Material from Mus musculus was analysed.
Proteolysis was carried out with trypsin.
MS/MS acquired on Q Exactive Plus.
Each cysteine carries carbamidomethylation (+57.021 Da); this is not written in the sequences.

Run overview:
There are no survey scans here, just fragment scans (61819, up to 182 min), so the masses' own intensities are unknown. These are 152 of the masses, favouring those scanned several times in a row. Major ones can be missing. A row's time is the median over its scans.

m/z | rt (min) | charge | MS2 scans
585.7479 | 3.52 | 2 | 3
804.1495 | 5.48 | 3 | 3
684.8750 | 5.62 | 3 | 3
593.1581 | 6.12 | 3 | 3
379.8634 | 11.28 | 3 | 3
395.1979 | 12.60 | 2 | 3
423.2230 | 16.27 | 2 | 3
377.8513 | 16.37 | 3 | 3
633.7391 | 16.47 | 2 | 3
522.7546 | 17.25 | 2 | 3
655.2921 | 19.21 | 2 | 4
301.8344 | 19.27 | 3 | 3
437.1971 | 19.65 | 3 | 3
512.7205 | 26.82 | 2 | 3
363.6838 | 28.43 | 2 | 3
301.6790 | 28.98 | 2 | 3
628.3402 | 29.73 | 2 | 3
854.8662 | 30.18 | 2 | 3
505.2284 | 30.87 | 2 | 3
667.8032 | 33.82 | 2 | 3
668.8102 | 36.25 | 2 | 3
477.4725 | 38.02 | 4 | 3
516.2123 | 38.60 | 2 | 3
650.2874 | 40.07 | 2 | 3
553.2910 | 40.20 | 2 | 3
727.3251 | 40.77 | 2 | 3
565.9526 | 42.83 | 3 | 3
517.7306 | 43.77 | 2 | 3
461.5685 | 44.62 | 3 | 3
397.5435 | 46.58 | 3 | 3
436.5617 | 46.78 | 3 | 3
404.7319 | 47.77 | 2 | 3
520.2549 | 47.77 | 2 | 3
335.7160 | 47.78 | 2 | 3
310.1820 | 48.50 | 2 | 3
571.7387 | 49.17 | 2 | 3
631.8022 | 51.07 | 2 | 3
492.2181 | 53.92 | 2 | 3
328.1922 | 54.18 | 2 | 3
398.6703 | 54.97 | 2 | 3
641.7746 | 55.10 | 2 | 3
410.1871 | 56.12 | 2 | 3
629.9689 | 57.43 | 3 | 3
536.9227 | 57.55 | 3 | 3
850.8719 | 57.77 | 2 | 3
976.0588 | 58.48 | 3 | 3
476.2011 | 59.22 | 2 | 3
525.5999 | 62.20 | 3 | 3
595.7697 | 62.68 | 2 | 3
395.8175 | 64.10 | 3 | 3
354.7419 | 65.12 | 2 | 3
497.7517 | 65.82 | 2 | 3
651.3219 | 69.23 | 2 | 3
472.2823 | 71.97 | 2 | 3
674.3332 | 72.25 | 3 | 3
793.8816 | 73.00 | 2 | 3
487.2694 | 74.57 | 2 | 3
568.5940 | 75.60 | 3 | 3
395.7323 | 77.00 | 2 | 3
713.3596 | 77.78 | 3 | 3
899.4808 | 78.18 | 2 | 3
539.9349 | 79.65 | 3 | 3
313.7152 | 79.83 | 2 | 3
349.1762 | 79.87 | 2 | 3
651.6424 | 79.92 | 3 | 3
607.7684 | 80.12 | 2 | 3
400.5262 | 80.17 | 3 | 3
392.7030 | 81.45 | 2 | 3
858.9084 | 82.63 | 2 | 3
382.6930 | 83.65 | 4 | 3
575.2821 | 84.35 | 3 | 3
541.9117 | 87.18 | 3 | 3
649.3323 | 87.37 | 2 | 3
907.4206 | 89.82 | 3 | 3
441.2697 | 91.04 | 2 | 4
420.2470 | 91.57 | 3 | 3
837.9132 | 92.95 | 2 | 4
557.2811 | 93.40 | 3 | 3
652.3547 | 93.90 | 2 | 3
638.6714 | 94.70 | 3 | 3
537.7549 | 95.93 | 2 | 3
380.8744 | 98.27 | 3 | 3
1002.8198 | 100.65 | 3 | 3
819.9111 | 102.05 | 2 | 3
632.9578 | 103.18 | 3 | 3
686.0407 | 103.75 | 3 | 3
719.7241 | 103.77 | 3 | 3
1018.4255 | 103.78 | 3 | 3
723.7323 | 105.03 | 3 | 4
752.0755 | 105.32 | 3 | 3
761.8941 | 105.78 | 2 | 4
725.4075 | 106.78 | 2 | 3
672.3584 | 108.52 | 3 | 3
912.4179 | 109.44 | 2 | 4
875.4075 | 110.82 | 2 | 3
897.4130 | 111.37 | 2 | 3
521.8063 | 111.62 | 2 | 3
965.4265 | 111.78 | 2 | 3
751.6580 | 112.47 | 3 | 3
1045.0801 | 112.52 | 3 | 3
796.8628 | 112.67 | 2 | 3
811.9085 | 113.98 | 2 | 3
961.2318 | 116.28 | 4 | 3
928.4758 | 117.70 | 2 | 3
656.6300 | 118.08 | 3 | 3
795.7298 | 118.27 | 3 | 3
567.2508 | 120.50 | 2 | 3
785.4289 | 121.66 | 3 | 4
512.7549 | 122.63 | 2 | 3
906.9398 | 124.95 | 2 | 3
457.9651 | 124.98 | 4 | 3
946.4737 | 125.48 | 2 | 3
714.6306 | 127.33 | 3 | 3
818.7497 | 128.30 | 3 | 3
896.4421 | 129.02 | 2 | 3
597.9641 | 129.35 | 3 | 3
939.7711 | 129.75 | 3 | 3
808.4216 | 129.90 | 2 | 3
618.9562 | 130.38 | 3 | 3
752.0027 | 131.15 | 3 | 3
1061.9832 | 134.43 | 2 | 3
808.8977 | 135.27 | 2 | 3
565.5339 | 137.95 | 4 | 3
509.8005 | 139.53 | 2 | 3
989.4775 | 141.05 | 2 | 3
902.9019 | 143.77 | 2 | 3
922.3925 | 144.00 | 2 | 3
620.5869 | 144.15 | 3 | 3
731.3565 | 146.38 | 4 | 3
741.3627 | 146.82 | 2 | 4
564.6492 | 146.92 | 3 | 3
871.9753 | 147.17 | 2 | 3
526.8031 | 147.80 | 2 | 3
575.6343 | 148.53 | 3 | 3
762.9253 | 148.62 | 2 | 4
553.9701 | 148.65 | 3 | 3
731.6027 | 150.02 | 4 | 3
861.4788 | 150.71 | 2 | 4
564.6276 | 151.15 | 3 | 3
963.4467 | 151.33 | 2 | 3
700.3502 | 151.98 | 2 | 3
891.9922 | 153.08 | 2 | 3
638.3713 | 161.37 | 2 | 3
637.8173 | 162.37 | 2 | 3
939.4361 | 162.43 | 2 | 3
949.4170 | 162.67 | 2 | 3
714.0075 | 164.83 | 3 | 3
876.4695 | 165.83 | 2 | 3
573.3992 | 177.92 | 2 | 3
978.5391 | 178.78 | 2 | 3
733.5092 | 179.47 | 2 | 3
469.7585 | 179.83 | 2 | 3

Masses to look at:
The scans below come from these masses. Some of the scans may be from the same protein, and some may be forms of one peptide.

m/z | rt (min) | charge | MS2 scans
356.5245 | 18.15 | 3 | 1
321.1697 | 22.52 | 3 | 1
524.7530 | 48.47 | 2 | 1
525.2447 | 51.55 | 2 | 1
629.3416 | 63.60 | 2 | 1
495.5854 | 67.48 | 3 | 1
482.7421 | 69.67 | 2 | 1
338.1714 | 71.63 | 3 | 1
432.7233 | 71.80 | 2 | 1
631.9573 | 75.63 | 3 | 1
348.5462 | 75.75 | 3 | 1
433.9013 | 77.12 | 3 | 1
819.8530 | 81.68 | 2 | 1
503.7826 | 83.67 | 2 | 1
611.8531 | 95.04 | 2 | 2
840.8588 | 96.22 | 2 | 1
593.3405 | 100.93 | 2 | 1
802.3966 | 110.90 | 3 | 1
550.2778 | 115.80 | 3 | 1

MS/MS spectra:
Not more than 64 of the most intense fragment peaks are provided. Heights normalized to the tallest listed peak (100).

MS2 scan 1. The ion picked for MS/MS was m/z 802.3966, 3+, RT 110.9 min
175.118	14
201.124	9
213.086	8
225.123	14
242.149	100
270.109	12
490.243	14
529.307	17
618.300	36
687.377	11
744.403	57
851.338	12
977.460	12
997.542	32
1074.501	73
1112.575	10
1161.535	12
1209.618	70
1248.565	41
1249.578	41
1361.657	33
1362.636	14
Interpretation: PDGYLEKLQISSPPFDQPMSR (99%)
Ions assigned: y9 (1074.501); y11 13C (1249.578); y11 (1248.565); y5 (618.300); y12 (1361.657); y4 (490.243); y1 (175.118); y8 (977.460); b3 (270.109); y10 (1161.535); b2 (213.086)

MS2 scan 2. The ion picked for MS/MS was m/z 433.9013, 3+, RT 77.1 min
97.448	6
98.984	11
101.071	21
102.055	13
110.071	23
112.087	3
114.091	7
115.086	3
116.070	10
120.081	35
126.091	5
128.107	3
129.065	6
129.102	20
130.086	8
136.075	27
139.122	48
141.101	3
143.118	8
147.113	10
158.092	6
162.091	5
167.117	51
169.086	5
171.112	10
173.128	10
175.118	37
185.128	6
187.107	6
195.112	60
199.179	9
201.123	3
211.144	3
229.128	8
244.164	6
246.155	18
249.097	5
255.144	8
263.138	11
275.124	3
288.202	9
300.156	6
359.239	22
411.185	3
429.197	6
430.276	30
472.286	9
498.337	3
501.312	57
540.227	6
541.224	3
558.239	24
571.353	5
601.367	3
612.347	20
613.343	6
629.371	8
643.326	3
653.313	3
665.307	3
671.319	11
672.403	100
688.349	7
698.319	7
Interpretation: (ac)-KEEELQAALAR (80%); something else (20%)
Ions assigned: y5 (501.312); y1 (175.118); y4 (430.276); b4 (558.239); y3 (359.239); immonium Q (101.071); y6-NH3 (612.347); y2 (246.155); immonium E (102.055); b5 (671.319); b1 (171.112); y2-NH3 (229.128); y6 (629.371); a1 (143.118); b3 (429.197); y1-NH3 (158.092); b4-H2O (540.227); b2 (300.156); b3-H2O (411.185); immonium R-NH3 (112.087); a5 (643.326); b5-H2O (653.313)

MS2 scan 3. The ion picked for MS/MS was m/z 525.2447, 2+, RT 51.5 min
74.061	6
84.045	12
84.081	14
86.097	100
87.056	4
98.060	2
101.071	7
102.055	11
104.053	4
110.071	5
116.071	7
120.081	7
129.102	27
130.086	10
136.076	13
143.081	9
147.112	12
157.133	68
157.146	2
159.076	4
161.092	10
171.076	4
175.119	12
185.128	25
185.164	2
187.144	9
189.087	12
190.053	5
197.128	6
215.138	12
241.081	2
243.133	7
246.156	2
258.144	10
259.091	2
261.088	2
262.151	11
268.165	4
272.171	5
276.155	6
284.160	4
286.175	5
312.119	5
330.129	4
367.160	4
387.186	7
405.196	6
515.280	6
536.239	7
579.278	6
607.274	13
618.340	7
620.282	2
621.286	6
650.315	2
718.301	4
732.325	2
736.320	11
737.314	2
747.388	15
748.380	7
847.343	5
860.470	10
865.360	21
Interpretation: ALEEAMEQ(deam)K (99%)
Ions assigned: immonium L/I (86.097); a2 (157.133); y1-H2O (129.102); b2 (185.128); y7 (865.360); immonium K-NH3 (84.081); y5 (607.274); y1 (147.112); immonium E-H2O (84.045); int. LE-CO (215.138); immonium E (102.055); y6 (736.320); y1-NH3 (130.086); y2-H2O (258.144); y4 (536.239); int. LE (243.133); y3-H2O (387.186); y2 (276.155); y3 (405.196); y7-H2O (847.343); a3 (286.175); int. EEA-H2O (312.119); y6-H2O (718.301); int. EEA (330.129); immonium M (104.053); int. EE (259.091); int. ME (261.088); int. EE-H2O (241.081)

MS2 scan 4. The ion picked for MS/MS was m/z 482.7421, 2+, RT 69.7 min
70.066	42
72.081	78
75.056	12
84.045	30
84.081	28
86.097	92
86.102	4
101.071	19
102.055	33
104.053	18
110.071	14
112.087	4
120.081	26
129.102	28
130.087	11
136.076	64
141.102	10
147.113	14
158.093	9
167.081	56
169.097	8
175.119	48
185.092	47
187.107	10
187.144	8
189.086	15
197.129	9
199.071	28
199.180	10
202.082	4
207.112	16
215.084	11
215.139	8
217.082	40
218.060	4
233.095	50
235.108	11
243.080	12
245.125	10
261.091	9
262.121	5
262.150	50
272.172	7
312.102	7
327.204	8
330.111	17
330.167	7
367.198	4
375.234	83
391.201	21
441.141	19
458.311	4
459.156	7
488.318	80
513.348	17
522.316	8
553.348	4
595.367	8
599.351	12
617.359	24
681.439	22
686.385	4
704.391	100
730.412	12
Interpretation: EMSEILSR (99%)
Ions assigned: y6 (704.391); immonium L/I (86.097); y3 (375.234); y4 (488.318); y2 (262.150); a2 (233.095); y1 (175.119); int. SE (217.082); a1 (102.055); immonium E-H2O (84.045); int. SE-H2O (199.071); y5 (617.359); immonium M (104.053); b3-H2O (330.111); int. SE-CO (189.086); b2-H2O (243.080); y5-H2O (599.351); y2-NH3 (245.125); b2 (261.091); y1-NH3 (158.093); b4-H2O (459.156); int. SEI (330.167); immonium R-NH3 (112.087); y6-H2O (686.385)

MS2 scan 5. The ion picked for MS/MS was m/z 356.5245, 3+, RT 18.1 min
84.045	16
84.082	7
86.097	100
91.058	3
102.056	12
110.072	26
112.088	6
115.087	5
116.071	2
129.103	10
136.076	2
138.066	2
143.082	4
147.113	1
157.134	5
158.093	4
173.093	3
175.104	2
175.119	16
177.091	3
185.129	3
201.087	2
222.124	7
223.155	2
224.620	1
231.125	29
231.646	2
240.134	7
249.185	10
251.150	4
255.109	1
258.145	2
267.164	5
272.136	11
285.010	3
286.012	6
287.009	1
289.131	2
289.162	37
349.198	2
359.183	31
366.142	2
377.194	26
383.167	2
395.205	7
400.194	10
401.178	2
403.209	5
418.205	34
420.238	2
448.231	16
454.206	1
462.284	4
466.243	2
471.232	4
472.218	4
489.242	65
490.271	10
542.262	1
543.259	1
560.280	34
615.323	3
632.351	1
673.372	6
Interpretation: EKHLAAENR (99%)
Ions assigned: immonium L/I (86.097); y4 (489.242); y2 (289.162); y5 (560.280); y3 (418.205); immonium H (110.072); b3-H2O (377.194); immonium E-H2O (84.045); y1 (175.119); a1 (102.056); y2-NH3 (272.136); y3-H2O (400.194); immonium K-NH3 (84.082); b2-H2O (240.134); b3 (395.205); immonium R-NH3 (112.088); int. LA-CO (157.134); int. AA-CO (115.087); int. HL (251.150); y4-NH3 (472.218); y4-H2O (471.232); int. AA (143.082); y1-NH3 (158.093); int. AE-CO (173.093); int. LA (185.129); int. AE (201.087); int. HL-CO (223.155); b2 (258.145); y3-NH3 (401.178); y5-NH3 (543.259); b6-H2O (632.351)

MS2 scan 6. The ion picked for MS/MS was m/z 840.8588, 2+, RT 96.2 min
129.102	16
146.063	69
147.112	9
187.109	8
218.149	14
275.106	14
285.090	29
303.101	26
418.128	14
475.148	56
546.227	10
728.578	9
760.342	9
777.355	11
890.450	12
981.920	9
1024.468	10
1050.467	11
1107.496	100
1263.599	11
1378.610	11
Interpretation: (ac)-MEDGVGCLETAEEAK (85%); something else (15%)
Ions assigned: y10 (1107.496); a1 (146.063); b4 (475.148); b2-H2O (285.090); b2 (303.101); y1-H2O (129.102); a2 (275.106); b3 (418.128); y2 (218.149); y8 (890.450); y9 (1050.467); y13 (1378.610); y7 (777.355); y12 (1263.599); y7-NH3 (760.342); y1 (147.112)

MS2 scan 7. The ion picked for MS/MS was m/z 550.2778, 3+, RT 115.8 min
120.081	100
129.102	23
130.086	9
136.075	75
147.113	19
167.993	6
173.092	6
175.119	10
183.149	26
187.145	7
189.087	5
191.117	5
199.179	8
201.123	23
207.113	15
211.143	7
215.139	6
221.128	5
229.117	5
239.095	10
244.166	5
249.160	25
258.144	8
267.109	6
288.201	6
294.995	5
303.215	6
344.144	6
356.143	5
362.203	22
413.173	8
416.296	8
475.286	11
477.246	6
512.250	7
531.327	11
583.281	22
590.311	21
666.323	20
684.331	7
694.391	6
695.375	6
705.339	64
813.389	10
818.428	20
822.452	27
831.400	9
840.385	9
Interpretation: STSHVATFLDDLSQK (99%)
Ions assigned: immonium F (120.081); y6 (705.339); int. LS (201.123); y1-H2O (129.102); y3 (362.203); b6 (583.281); y5 (590.311); b7-H2O (666.323); y7 (818.428); y1 (147.113); y4 (475.286); b8-H2O (813.389); b8 (831.400); y1-NH3 (130.086); y2-NH3 (258.144); b4 (413.173); b7 (684.331); b5 (512.250); int. LDD (344.144); y3-NH3^2 (173.092); b2 (189.087); int. LD (229.117)

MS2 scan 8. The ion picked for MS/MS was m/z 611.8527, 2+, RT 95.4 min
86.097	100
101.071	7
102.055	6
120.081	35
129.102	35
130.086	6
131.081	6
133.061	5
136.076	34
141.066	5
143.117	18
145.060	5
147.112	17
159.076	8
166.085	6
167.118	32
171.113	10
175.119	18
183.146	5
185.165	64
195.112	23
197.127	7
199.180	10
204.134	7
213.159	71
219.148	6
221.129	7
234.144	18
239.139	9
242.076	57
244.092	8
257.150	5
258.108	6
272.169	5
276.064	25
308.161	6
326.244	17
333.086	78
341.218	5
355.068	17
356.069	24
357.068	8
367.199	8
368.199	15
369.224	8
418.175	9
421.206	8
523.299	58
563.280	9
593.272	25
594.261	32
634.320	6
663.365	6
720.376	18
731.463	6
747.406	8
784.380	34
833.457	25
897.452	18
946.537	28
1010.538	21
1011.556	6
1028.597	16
Interpretation: LVLLNM(ox)PGPPR (99%)
Ions assigned: immonium L/I (86.097); b2 (213.159); a2 (185.165); y5 (523.299); y7 (784.380); y8-CH4SO (833.457); y9 (1010.538); y7-CH4SO (720.376); y8 (897.452); y1 (175.119); b3 (326.244); y3 (369.224); y2 (272.169); int. LLN (341.218)

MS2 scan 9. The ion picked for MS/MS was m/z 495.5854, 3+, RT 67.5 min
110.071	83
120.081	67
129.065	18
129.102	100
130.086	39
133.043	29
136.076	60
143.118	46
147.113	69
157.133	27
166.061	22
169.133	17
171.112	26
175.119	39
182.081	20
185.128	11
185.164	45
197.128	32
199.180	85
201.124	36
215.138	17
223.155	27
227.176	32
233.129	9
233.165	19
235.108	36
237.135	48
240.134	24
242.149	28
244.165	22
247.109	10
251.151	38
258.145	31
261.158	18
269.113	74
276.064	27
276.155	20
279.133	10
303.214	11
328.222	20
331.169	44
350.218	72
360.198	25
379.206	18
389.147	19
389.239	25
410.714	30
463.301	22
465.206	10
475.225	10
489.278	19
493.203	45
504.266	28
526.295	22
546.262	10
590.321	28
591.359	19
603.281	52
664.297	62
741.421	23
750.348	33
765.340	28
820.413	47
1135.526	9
Interpretation: IVHLQETCDLEK (99%)
Ions assigned: y1-H2O (129.102); immonium H (110.071); b3 (350.218); y1 (147.113); y5 (664.297); a2 (185.164); y1-NH3 (130.086); y2-H2O (258.145); immonium C(cam) (133.043); y6 (765.340); y4 (504.266); y3 (389.239); b4 (463.301); y2 (276.155); b5 (591.359); int. CDL (389.147); int. HLQ (379.206); y9 (1135.526)

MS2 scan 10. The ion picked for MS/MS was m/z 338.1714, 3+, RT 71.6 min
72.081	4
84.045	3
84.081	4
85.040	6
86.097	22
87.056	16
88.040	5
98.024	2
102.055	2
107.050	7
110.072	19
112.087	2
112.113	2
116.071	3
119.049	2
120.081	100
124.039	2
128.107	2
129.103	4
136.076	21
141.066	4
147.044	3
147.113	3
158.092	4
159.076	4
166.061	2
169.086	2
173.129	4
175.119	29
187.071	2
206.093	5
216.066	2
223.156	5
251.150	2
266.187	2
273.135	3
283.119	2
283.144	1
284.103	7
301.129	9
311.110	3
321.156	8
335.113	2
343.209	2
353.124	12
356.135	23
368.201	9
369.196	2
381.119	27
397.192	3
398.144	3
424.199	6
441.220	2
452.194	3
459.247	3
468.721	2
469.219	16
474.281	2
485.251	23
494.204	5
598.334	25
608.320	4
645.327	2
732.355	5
Interpretation: NYHIFYR (98%)
Ions assigned: immonium F (120.081); y1 (175.119); y4 (598.334); y3 (485.251); immonium L/I (86.097); immonium Y (136.076); immonium H (110.072); a1 (87.056); y5^2 (368.201); int. YH (301.129); y2-NH3 (321.156); int. HI-CO (223.156); y1-NH3 (158.092); b3-NH3 (398.144); int. YH-CO (273.135); int. HI (251.150); immonium R-NH3 (112.087); y6-NH3^2 (441.220)

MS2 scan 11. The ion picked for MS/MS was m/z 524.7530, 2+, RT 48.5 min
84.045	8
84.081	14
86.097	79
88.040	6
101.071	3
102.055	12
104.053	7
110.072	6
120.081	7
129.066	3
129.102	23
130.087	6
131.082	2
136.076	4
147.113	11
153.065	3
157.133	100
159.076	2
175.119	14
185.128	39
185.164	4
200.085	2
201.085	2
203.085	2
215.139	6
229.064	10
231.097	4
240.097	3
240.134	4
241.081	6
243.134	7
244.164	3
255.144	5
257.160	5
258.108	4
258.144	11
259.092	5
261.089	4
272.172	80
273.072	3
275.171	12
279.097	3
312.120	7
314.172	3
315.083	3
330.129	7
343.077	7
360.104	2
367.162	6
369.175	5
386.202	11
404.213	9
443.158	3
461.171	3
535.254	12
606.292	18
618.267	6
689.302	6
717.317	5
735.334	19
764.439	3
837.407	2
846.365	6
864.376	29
Compared with scan 3, the neutral mass is about 0.98 Da lighter. Recurring here: scan 3's b2 and y1. Moved by the same mass: that scan's y2 to 275.171, y3 to 404.213, y4 to 535.254, y5 to 606.292, y6 to 735.334.
Interpretation: ALEEAMEQK (99%)
Ions assigned: a2 (157.133); immonium L/I (86.097); b2 (185.128); y7 (864.376); y1-H2O (129.102); y6 (735.334); y5 (606.292); immonium K-NH3 (84.081); y4 (535.254); immonium E (102.055); y2 (275.171); y1 (147.113); y3-H2O (386.202); y2-NH3 (258.144); y3 (404.213); immonium E-H2O (84.045); int. LE (243.134); immonium M (104.053); int. EEA (330.129); int. EEA-H2O (312.120); y1-NH3 (130.087); y7-H2O (846.365); int. LE-CO (215.139); int. EE-H2O (241.081); y2-H2O (257.160); y6-H2O (717.317); int. EE (259.092); int. EQ (258.108); int. EE-CO (231.097); int. ME (261.089); immonium Q (101.071); int. EEAM (461.171); int. EQ-H2O (240.097); b3 (314.172); int. EA (201.085); int. AM (203.085)

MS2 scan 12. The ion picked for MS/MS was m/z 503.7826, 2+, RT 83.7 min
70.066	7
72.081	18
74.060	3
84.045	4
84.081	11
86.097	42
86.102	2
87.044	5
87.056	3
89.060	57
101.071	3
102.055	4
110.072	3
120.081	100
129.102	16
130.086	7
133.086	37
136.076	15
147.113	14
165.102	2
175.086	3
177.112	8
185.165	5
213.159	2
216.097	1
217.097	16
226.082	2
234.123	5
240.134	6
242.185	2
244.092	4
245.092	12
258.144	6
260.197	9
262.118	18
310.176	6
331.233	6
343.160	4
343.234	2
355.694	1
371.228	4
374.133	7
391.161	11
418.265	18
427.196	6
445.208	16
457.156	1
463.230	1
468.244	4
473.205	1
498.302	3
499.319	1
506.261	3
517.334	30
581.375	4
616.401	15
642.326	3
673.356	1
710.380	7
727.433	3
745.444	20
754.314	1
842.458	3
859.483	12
Interpretation: FNEVVSALK (99%)
Ions assigned: immonium F (120.081); immonium L/I (86.097); y5 (517.334); y7 (745.444); b2 (262.118); y4 (418.265); immonium V (72.081); y1-H2O (129.102); y6 (616.401); y1 (147.113); b2-NH3 (245.092); y8 (859.483); b3 (391.161); immonium K-NH3 (84.081); y2 (260.197); y1-NH3 (130.086); b3-NH3 (374.133); int. VSA-H2O (240.134); int. VSA (258.144); y3 (331.233); a2 (234.123); immonium E-H2O (84.045); int. NEV (343.160); int. NE (244.092); immonium E (102.055); int. VSAL (371.228); y8-NH3 (842.458); immonium N (87.056); y7-H2O (727.433); y2-H2O (242.185); int. NE-H2O (226.082); int. NE-CO (216.097); b4-NH3 (473.205); y5-H2O (499.319)

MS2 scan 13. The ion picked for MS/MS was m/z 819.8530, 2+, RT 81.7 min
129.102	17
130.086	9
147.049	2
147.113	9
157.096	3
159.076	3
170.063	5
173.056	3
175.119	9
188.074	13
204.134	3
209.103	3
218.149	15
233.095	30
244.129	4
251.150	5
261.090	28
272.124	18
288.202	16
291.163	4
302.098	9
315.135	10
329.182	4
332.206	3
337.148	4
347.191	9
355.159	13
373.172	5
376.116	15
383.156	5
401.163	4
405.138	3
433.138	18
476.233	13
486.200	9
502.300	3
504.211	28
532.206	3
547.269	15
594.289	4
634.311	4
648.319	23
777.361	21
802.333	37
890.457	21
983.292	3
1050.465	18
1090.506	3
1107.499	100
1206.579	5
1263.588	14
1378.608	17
Against scan 6, the neutral mass is about 42.01 Da lighter. Shared peaks include that scan's y1, y2, y7, y9, y10, y12 and y13. Moved by the same mass: scan 6's b2 to 261.090, b3 to 376.116, b4 to 433.138.
Interpretation: MEDGVGCLETAEEAK (99%)
Ions assigned: y10 (1107.499); a2 (233.095); b2 (261.090); a5 (504.211); y6 (648.319); y7 (777.361); int. DGV (272.124); b4 (433.138); y9 (1050.465); y13 (1378.608); y1-H2O (129.102); b3 (376.116); y5 (547.269); y2 (218.149); y12 (1263.588); y4 (476.233); y3 (347.191); y1-NH3 (130.086); int. EDG (302.098); y1 (147.113); int. EDGV (401.163); y3-H2O (329.182); int. GV (157.096); b5 (532.206); int. DG (173.056)

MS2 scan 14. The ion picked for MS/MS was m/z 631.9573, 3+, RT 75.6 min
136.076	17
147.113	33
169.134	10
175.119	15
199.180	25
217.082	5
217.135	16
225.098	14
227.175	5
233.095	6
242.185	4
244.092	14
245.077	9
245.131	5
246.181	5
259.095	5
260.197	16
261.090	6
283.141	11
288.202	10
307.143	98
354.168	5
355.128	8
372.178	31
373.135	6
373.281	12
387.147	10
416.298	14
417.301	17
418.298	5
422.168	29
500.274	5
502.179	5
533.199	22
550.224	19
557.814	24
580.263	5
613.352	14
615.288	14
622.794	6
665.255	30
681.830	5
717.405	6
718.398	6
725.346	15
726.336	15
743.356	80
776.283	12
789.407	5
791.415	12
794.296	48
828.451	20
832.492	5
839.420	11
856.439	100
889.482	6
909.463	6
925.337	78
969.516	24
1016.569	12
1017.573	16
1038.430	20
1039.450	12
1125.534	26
Interpretation: KLEEDQIIMEDQN(deam)CK (99%)
Ions assigned: b7 (856.439); y2 (307.143); b6 (743.356); y7 (925.337); y6 (794.296); y1 (147.113); b6^2 (372.178); y5 (665.255); y3 (422.168); int. II-CO (199.180); b8 (969.516); y4-NH3 (533.199); y8 (1038.430); y4 (550.224); int. IM-CO (217.135); b6-H2O (725.346); b6-NH3 (726.336); int. DQ (244.092); y6-H2O (776.283); b7-NH3 (839.420); int. ED (245.077); int. ME-CO (233.095); int. ME (261.090); int. EDQ (373.135); int. EEDQ (502.179); int. ED-CO (217.082); b4 (500.274); int. II (227.175); int. IM (245.131); b2 (242.185)

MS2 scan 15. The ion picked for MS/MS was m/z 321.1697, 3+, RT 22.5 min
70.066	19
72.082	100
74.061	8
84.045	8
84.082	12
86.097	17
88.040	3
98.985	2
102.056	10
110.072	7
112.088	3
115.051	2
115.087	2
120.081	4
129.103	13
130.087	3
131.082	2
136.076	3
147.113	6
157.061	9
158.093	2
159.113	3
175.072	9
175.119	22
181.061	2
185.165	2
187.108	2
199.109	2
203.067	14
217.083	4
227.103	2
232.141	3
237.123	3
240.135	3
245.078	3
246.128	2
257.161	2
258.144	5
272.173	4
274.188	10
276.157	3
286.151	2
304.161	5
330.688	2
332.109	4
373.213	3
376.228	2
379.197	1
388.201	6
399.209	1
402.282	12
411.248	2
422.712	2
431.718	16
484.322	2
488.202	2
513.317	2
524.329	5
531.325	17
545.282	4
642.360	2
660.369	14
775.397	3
Interpretation: VSDEEKVR (99%)
Ions assigned: immonium V (72.082); y1 (175.119); y4 (531.325); y7^2 (431.718); y5 (660.369); int. SD (203.067); y3 (402.282); immonium K-NH3 (84.082); immonium E (102.056); y2 (274.188); int. SD-CO (175.072); immonium E-H2O (84.045); y6^2 (388.201); int. EK (258.144); int. DE-CO (217.083); int. SDE (332.109); immonium D (88.040); int. DE (245.078); y6 (775.397); immonium R-NH3 (112.088); a2 (159.113); int. EK-H2O (240.135); y5-H2O (642.360); b2 (187.108); y7-H2O^2 (422.712); y2-NH3 (257.161); y1-NH3 (158.093); y5^2 (330.688); y4-H2O (513.317); y6-H2O^2 (379.197)

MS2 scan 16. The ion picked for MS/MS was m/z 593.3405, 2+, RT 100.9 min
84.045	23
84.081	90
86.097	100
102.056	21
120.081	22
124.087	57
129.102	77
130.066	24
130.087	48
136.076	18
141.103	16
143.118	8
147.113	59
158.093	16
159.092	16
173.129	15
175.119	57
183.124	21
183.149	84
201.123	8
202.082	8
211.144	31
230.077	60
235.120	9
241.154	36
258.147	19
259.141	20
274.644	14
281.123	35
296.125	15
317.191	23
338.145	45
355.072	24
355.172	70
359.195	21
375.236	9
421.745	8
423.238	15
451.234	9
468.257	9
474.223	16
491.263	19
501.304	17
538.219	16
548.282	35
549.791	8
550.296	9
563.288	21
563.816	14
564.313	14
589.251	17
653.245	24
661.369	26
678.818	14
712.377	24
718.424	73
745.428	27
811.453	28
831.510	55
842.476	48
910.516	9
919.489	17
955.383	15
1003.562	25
Interpretation: (+26)-RGDLPFVVTR (85%); something else (15%)
Ions assigned: immonium L/I (86.097); y6 (718.424); b3 (355.172); y1 (175.119); y7 (831.510); b3-NH3 (338.145); b5-NH3 (548.282); b7 (811.453); y9 (1003.562); b6 (712.377); immonium F (120.081); b1 (183.124); y2-NH3 (259.141); y1-NH3 (158.093); b5-NH3^2 (274.644); b4-NH3 (451.234); b8 (910.516); b4 (468.257); y3 (375.236)

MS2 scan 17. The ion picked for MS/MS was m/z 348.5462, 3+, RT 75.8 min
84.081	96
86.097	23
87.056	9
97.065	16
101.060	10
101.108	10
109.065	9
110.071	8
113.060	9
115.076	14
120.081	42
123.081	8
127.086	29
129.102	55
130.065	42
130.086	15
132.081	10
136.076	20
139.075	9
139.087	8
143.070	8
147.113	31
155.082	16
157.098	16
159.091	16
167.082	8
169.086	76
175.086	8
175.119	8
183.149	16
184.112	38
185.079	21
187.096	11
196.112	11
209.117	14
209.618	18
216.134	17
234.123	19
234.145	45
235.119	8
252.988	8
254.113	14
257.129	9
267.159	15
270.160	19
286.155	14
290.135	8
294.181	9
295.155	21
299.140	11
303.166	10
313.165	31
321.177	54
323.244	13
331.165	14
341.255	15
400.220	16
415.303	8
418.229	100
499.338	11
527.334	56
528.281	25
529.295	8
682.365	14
Interpretation: KLVWVPSSK (99%)
Ions assigned: y4 (418.229); immonium K-NH3 (84.081); b4 (527.334); y1-H2O (129.102); y3 (321.177); y2 (234.145); y1 (147.113); immonium L/I (86.097); y4^2 (209.618); y2-H2O (216.134); y4-H2O (400.220); immonium W (159.091); y1-NH3 (130.086); b3 (341.255); b3-H2O (323.244); a4 (499.338); a1 (101.108); y3-H2O (303.166)

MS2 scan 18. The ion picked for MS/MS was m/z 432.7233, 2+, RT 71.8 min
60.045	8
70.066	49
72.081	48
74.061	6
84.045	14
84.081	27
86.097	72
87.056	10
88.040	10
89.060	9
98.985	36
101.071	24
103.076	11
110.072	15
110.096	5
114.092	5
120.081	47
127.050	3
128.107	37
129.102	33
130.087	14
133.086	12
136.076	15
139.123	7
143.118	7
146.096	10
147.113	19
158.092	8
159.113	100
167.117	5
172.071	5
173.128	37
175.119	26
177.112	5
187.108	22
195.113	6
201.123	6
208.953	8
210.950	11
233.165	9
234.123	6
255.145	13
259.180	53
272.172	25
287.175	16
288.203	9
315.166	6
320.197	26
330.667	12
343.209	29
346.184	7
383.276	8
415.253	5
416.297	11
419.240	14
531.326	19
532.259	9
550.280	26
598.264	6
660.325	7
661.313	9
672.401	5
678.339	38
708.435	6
Interpretation: SVQMFPR (99%)
Ions assigned: a2 (159.113); immonium P (70.066); immonium V (72.081); immonium F (120.081); y5 (678.339); y4 (550.280); y1 (175.119); y2 (272.172); immonium Q (101.071); b2 (187.108); a3 (287.175); immonium Q-NH3 (84.045); y3 (419.240); y2-NH3 (255.145); y5-NH3 (661.313); y1-NH3 (158.092); a1 (60.045); b3 (315.166)

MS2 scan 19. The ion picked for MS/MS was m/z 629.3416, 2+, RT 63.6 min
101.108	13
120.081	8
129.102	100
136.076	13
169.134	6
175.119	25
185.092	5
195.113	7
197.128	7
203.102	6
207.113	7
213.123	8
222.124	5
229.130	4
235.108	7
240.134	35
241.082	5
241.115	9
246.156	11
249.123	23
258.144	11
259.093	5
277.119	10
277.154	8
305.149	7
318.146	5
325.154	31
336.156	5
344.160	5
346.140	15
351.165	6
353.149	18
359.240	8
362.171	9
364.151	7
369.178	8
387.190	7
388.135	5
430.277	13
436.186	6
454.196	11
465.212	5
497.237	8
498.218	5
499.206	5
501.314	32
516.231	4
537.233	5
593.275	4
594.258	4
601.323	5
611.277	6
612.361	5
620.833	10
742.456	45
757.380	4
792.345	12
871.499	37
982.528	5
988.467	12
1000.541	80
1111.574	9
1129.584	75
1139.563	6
Interpretation: KEEELQAALAR (99%)
Ions assigned: y9 (1000.541); y10 (1129.584); y7 (742.456); y8 (871.499); b2-H2O (240.134); y5 (501.314); y1 (175.119); a1 (101.108); y4 (430.277); y2 (246.156); b2 (258.144); prec-NH3^2 (620.833); y10-H2O (1111.574); b2-NH3 (241.115); y3 (359.240); b3-H2O (369.178); b3 (387.190); y9-H2O (982.528); b4-NH3 (499.206); b4-H2O (498.218); int. EEE (388.135); int. EE-H2O (241.082); int. EE (259.093); b4 (516.231); y2-NH3 (229.130)

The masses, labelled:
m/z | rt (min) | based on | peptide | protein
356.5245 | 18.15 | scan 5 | EKHLAAENR | Myh9
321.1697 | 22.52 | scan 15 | VSDEEKVR | Capza1
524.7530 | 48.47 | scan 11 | ALEEAMEQK | Myh9
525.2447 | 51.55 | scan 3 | ALEEAMEQ(deam)K | Myh9
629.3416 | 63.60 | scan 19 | KEEELQAALAR | Myh9 (or a close relative)
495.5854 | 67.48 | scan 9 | IVHLQETCDLEK | Nln
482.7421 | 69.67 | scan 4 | EMSEILSR | a variant or close relative of Myo6
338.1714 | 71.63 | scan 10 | NYHIFYR | Myo6
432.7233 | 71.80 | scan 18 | SVQMFPR | Hexb
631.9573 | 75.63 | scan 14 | KLEEDQIIMEDQN(deam)CK | Myh9
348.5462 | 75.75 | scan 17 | KLVWVPSSK | Myh9
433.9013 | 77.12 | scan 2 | (ac)-KEEELQAALAR (uncertain) | Myh9 (or a close relative), if the peptide is right
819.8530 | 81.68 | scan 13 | MEDGVGCLETAEEAK | Myh9
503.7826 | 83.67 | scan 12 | FNEVVSALK | Myo6
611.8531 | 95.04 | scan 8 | LVLLNM(ox)PGPPR | Slc12a5 (or a close relative)
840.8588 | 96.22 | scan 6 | (ac)-MEDGVGCLETAEEAK | Myh9
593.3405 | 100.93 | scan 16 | (+26)-RGDLPFVVTR | Myh9
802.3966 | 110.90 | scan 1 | PDGYLEKLQISSPPFDQPMSR | Cdk17
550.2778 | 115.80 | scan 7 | STSHVATFLDDLSQK | Nln

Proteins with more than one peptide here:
- Scans 3, 5, 6, 11, 13, 14, 16, 17 and 19: 7 peptides of Myosin-9 (Myh9, Q8VDD5). These scans cover residues 30-38, 859-867, 975-989, 1081-1091, 1373-1387, 1484-1492 and 1923-1932 of its 1960 residues. 1 of the peptides could also come from a close relative. Scan 2 may belong here too.
- Scans 4, 10 and 12: 3 peptides of Unconventional myosin-VI (Myo6, Q64331) or of its close relatives.
- Scans 7 and 9: 2 peptides of Neurolysin, mitochondrial (Nln, Q91YP2). These scans cover residues 146-157 and 311-325 of its 704 residues.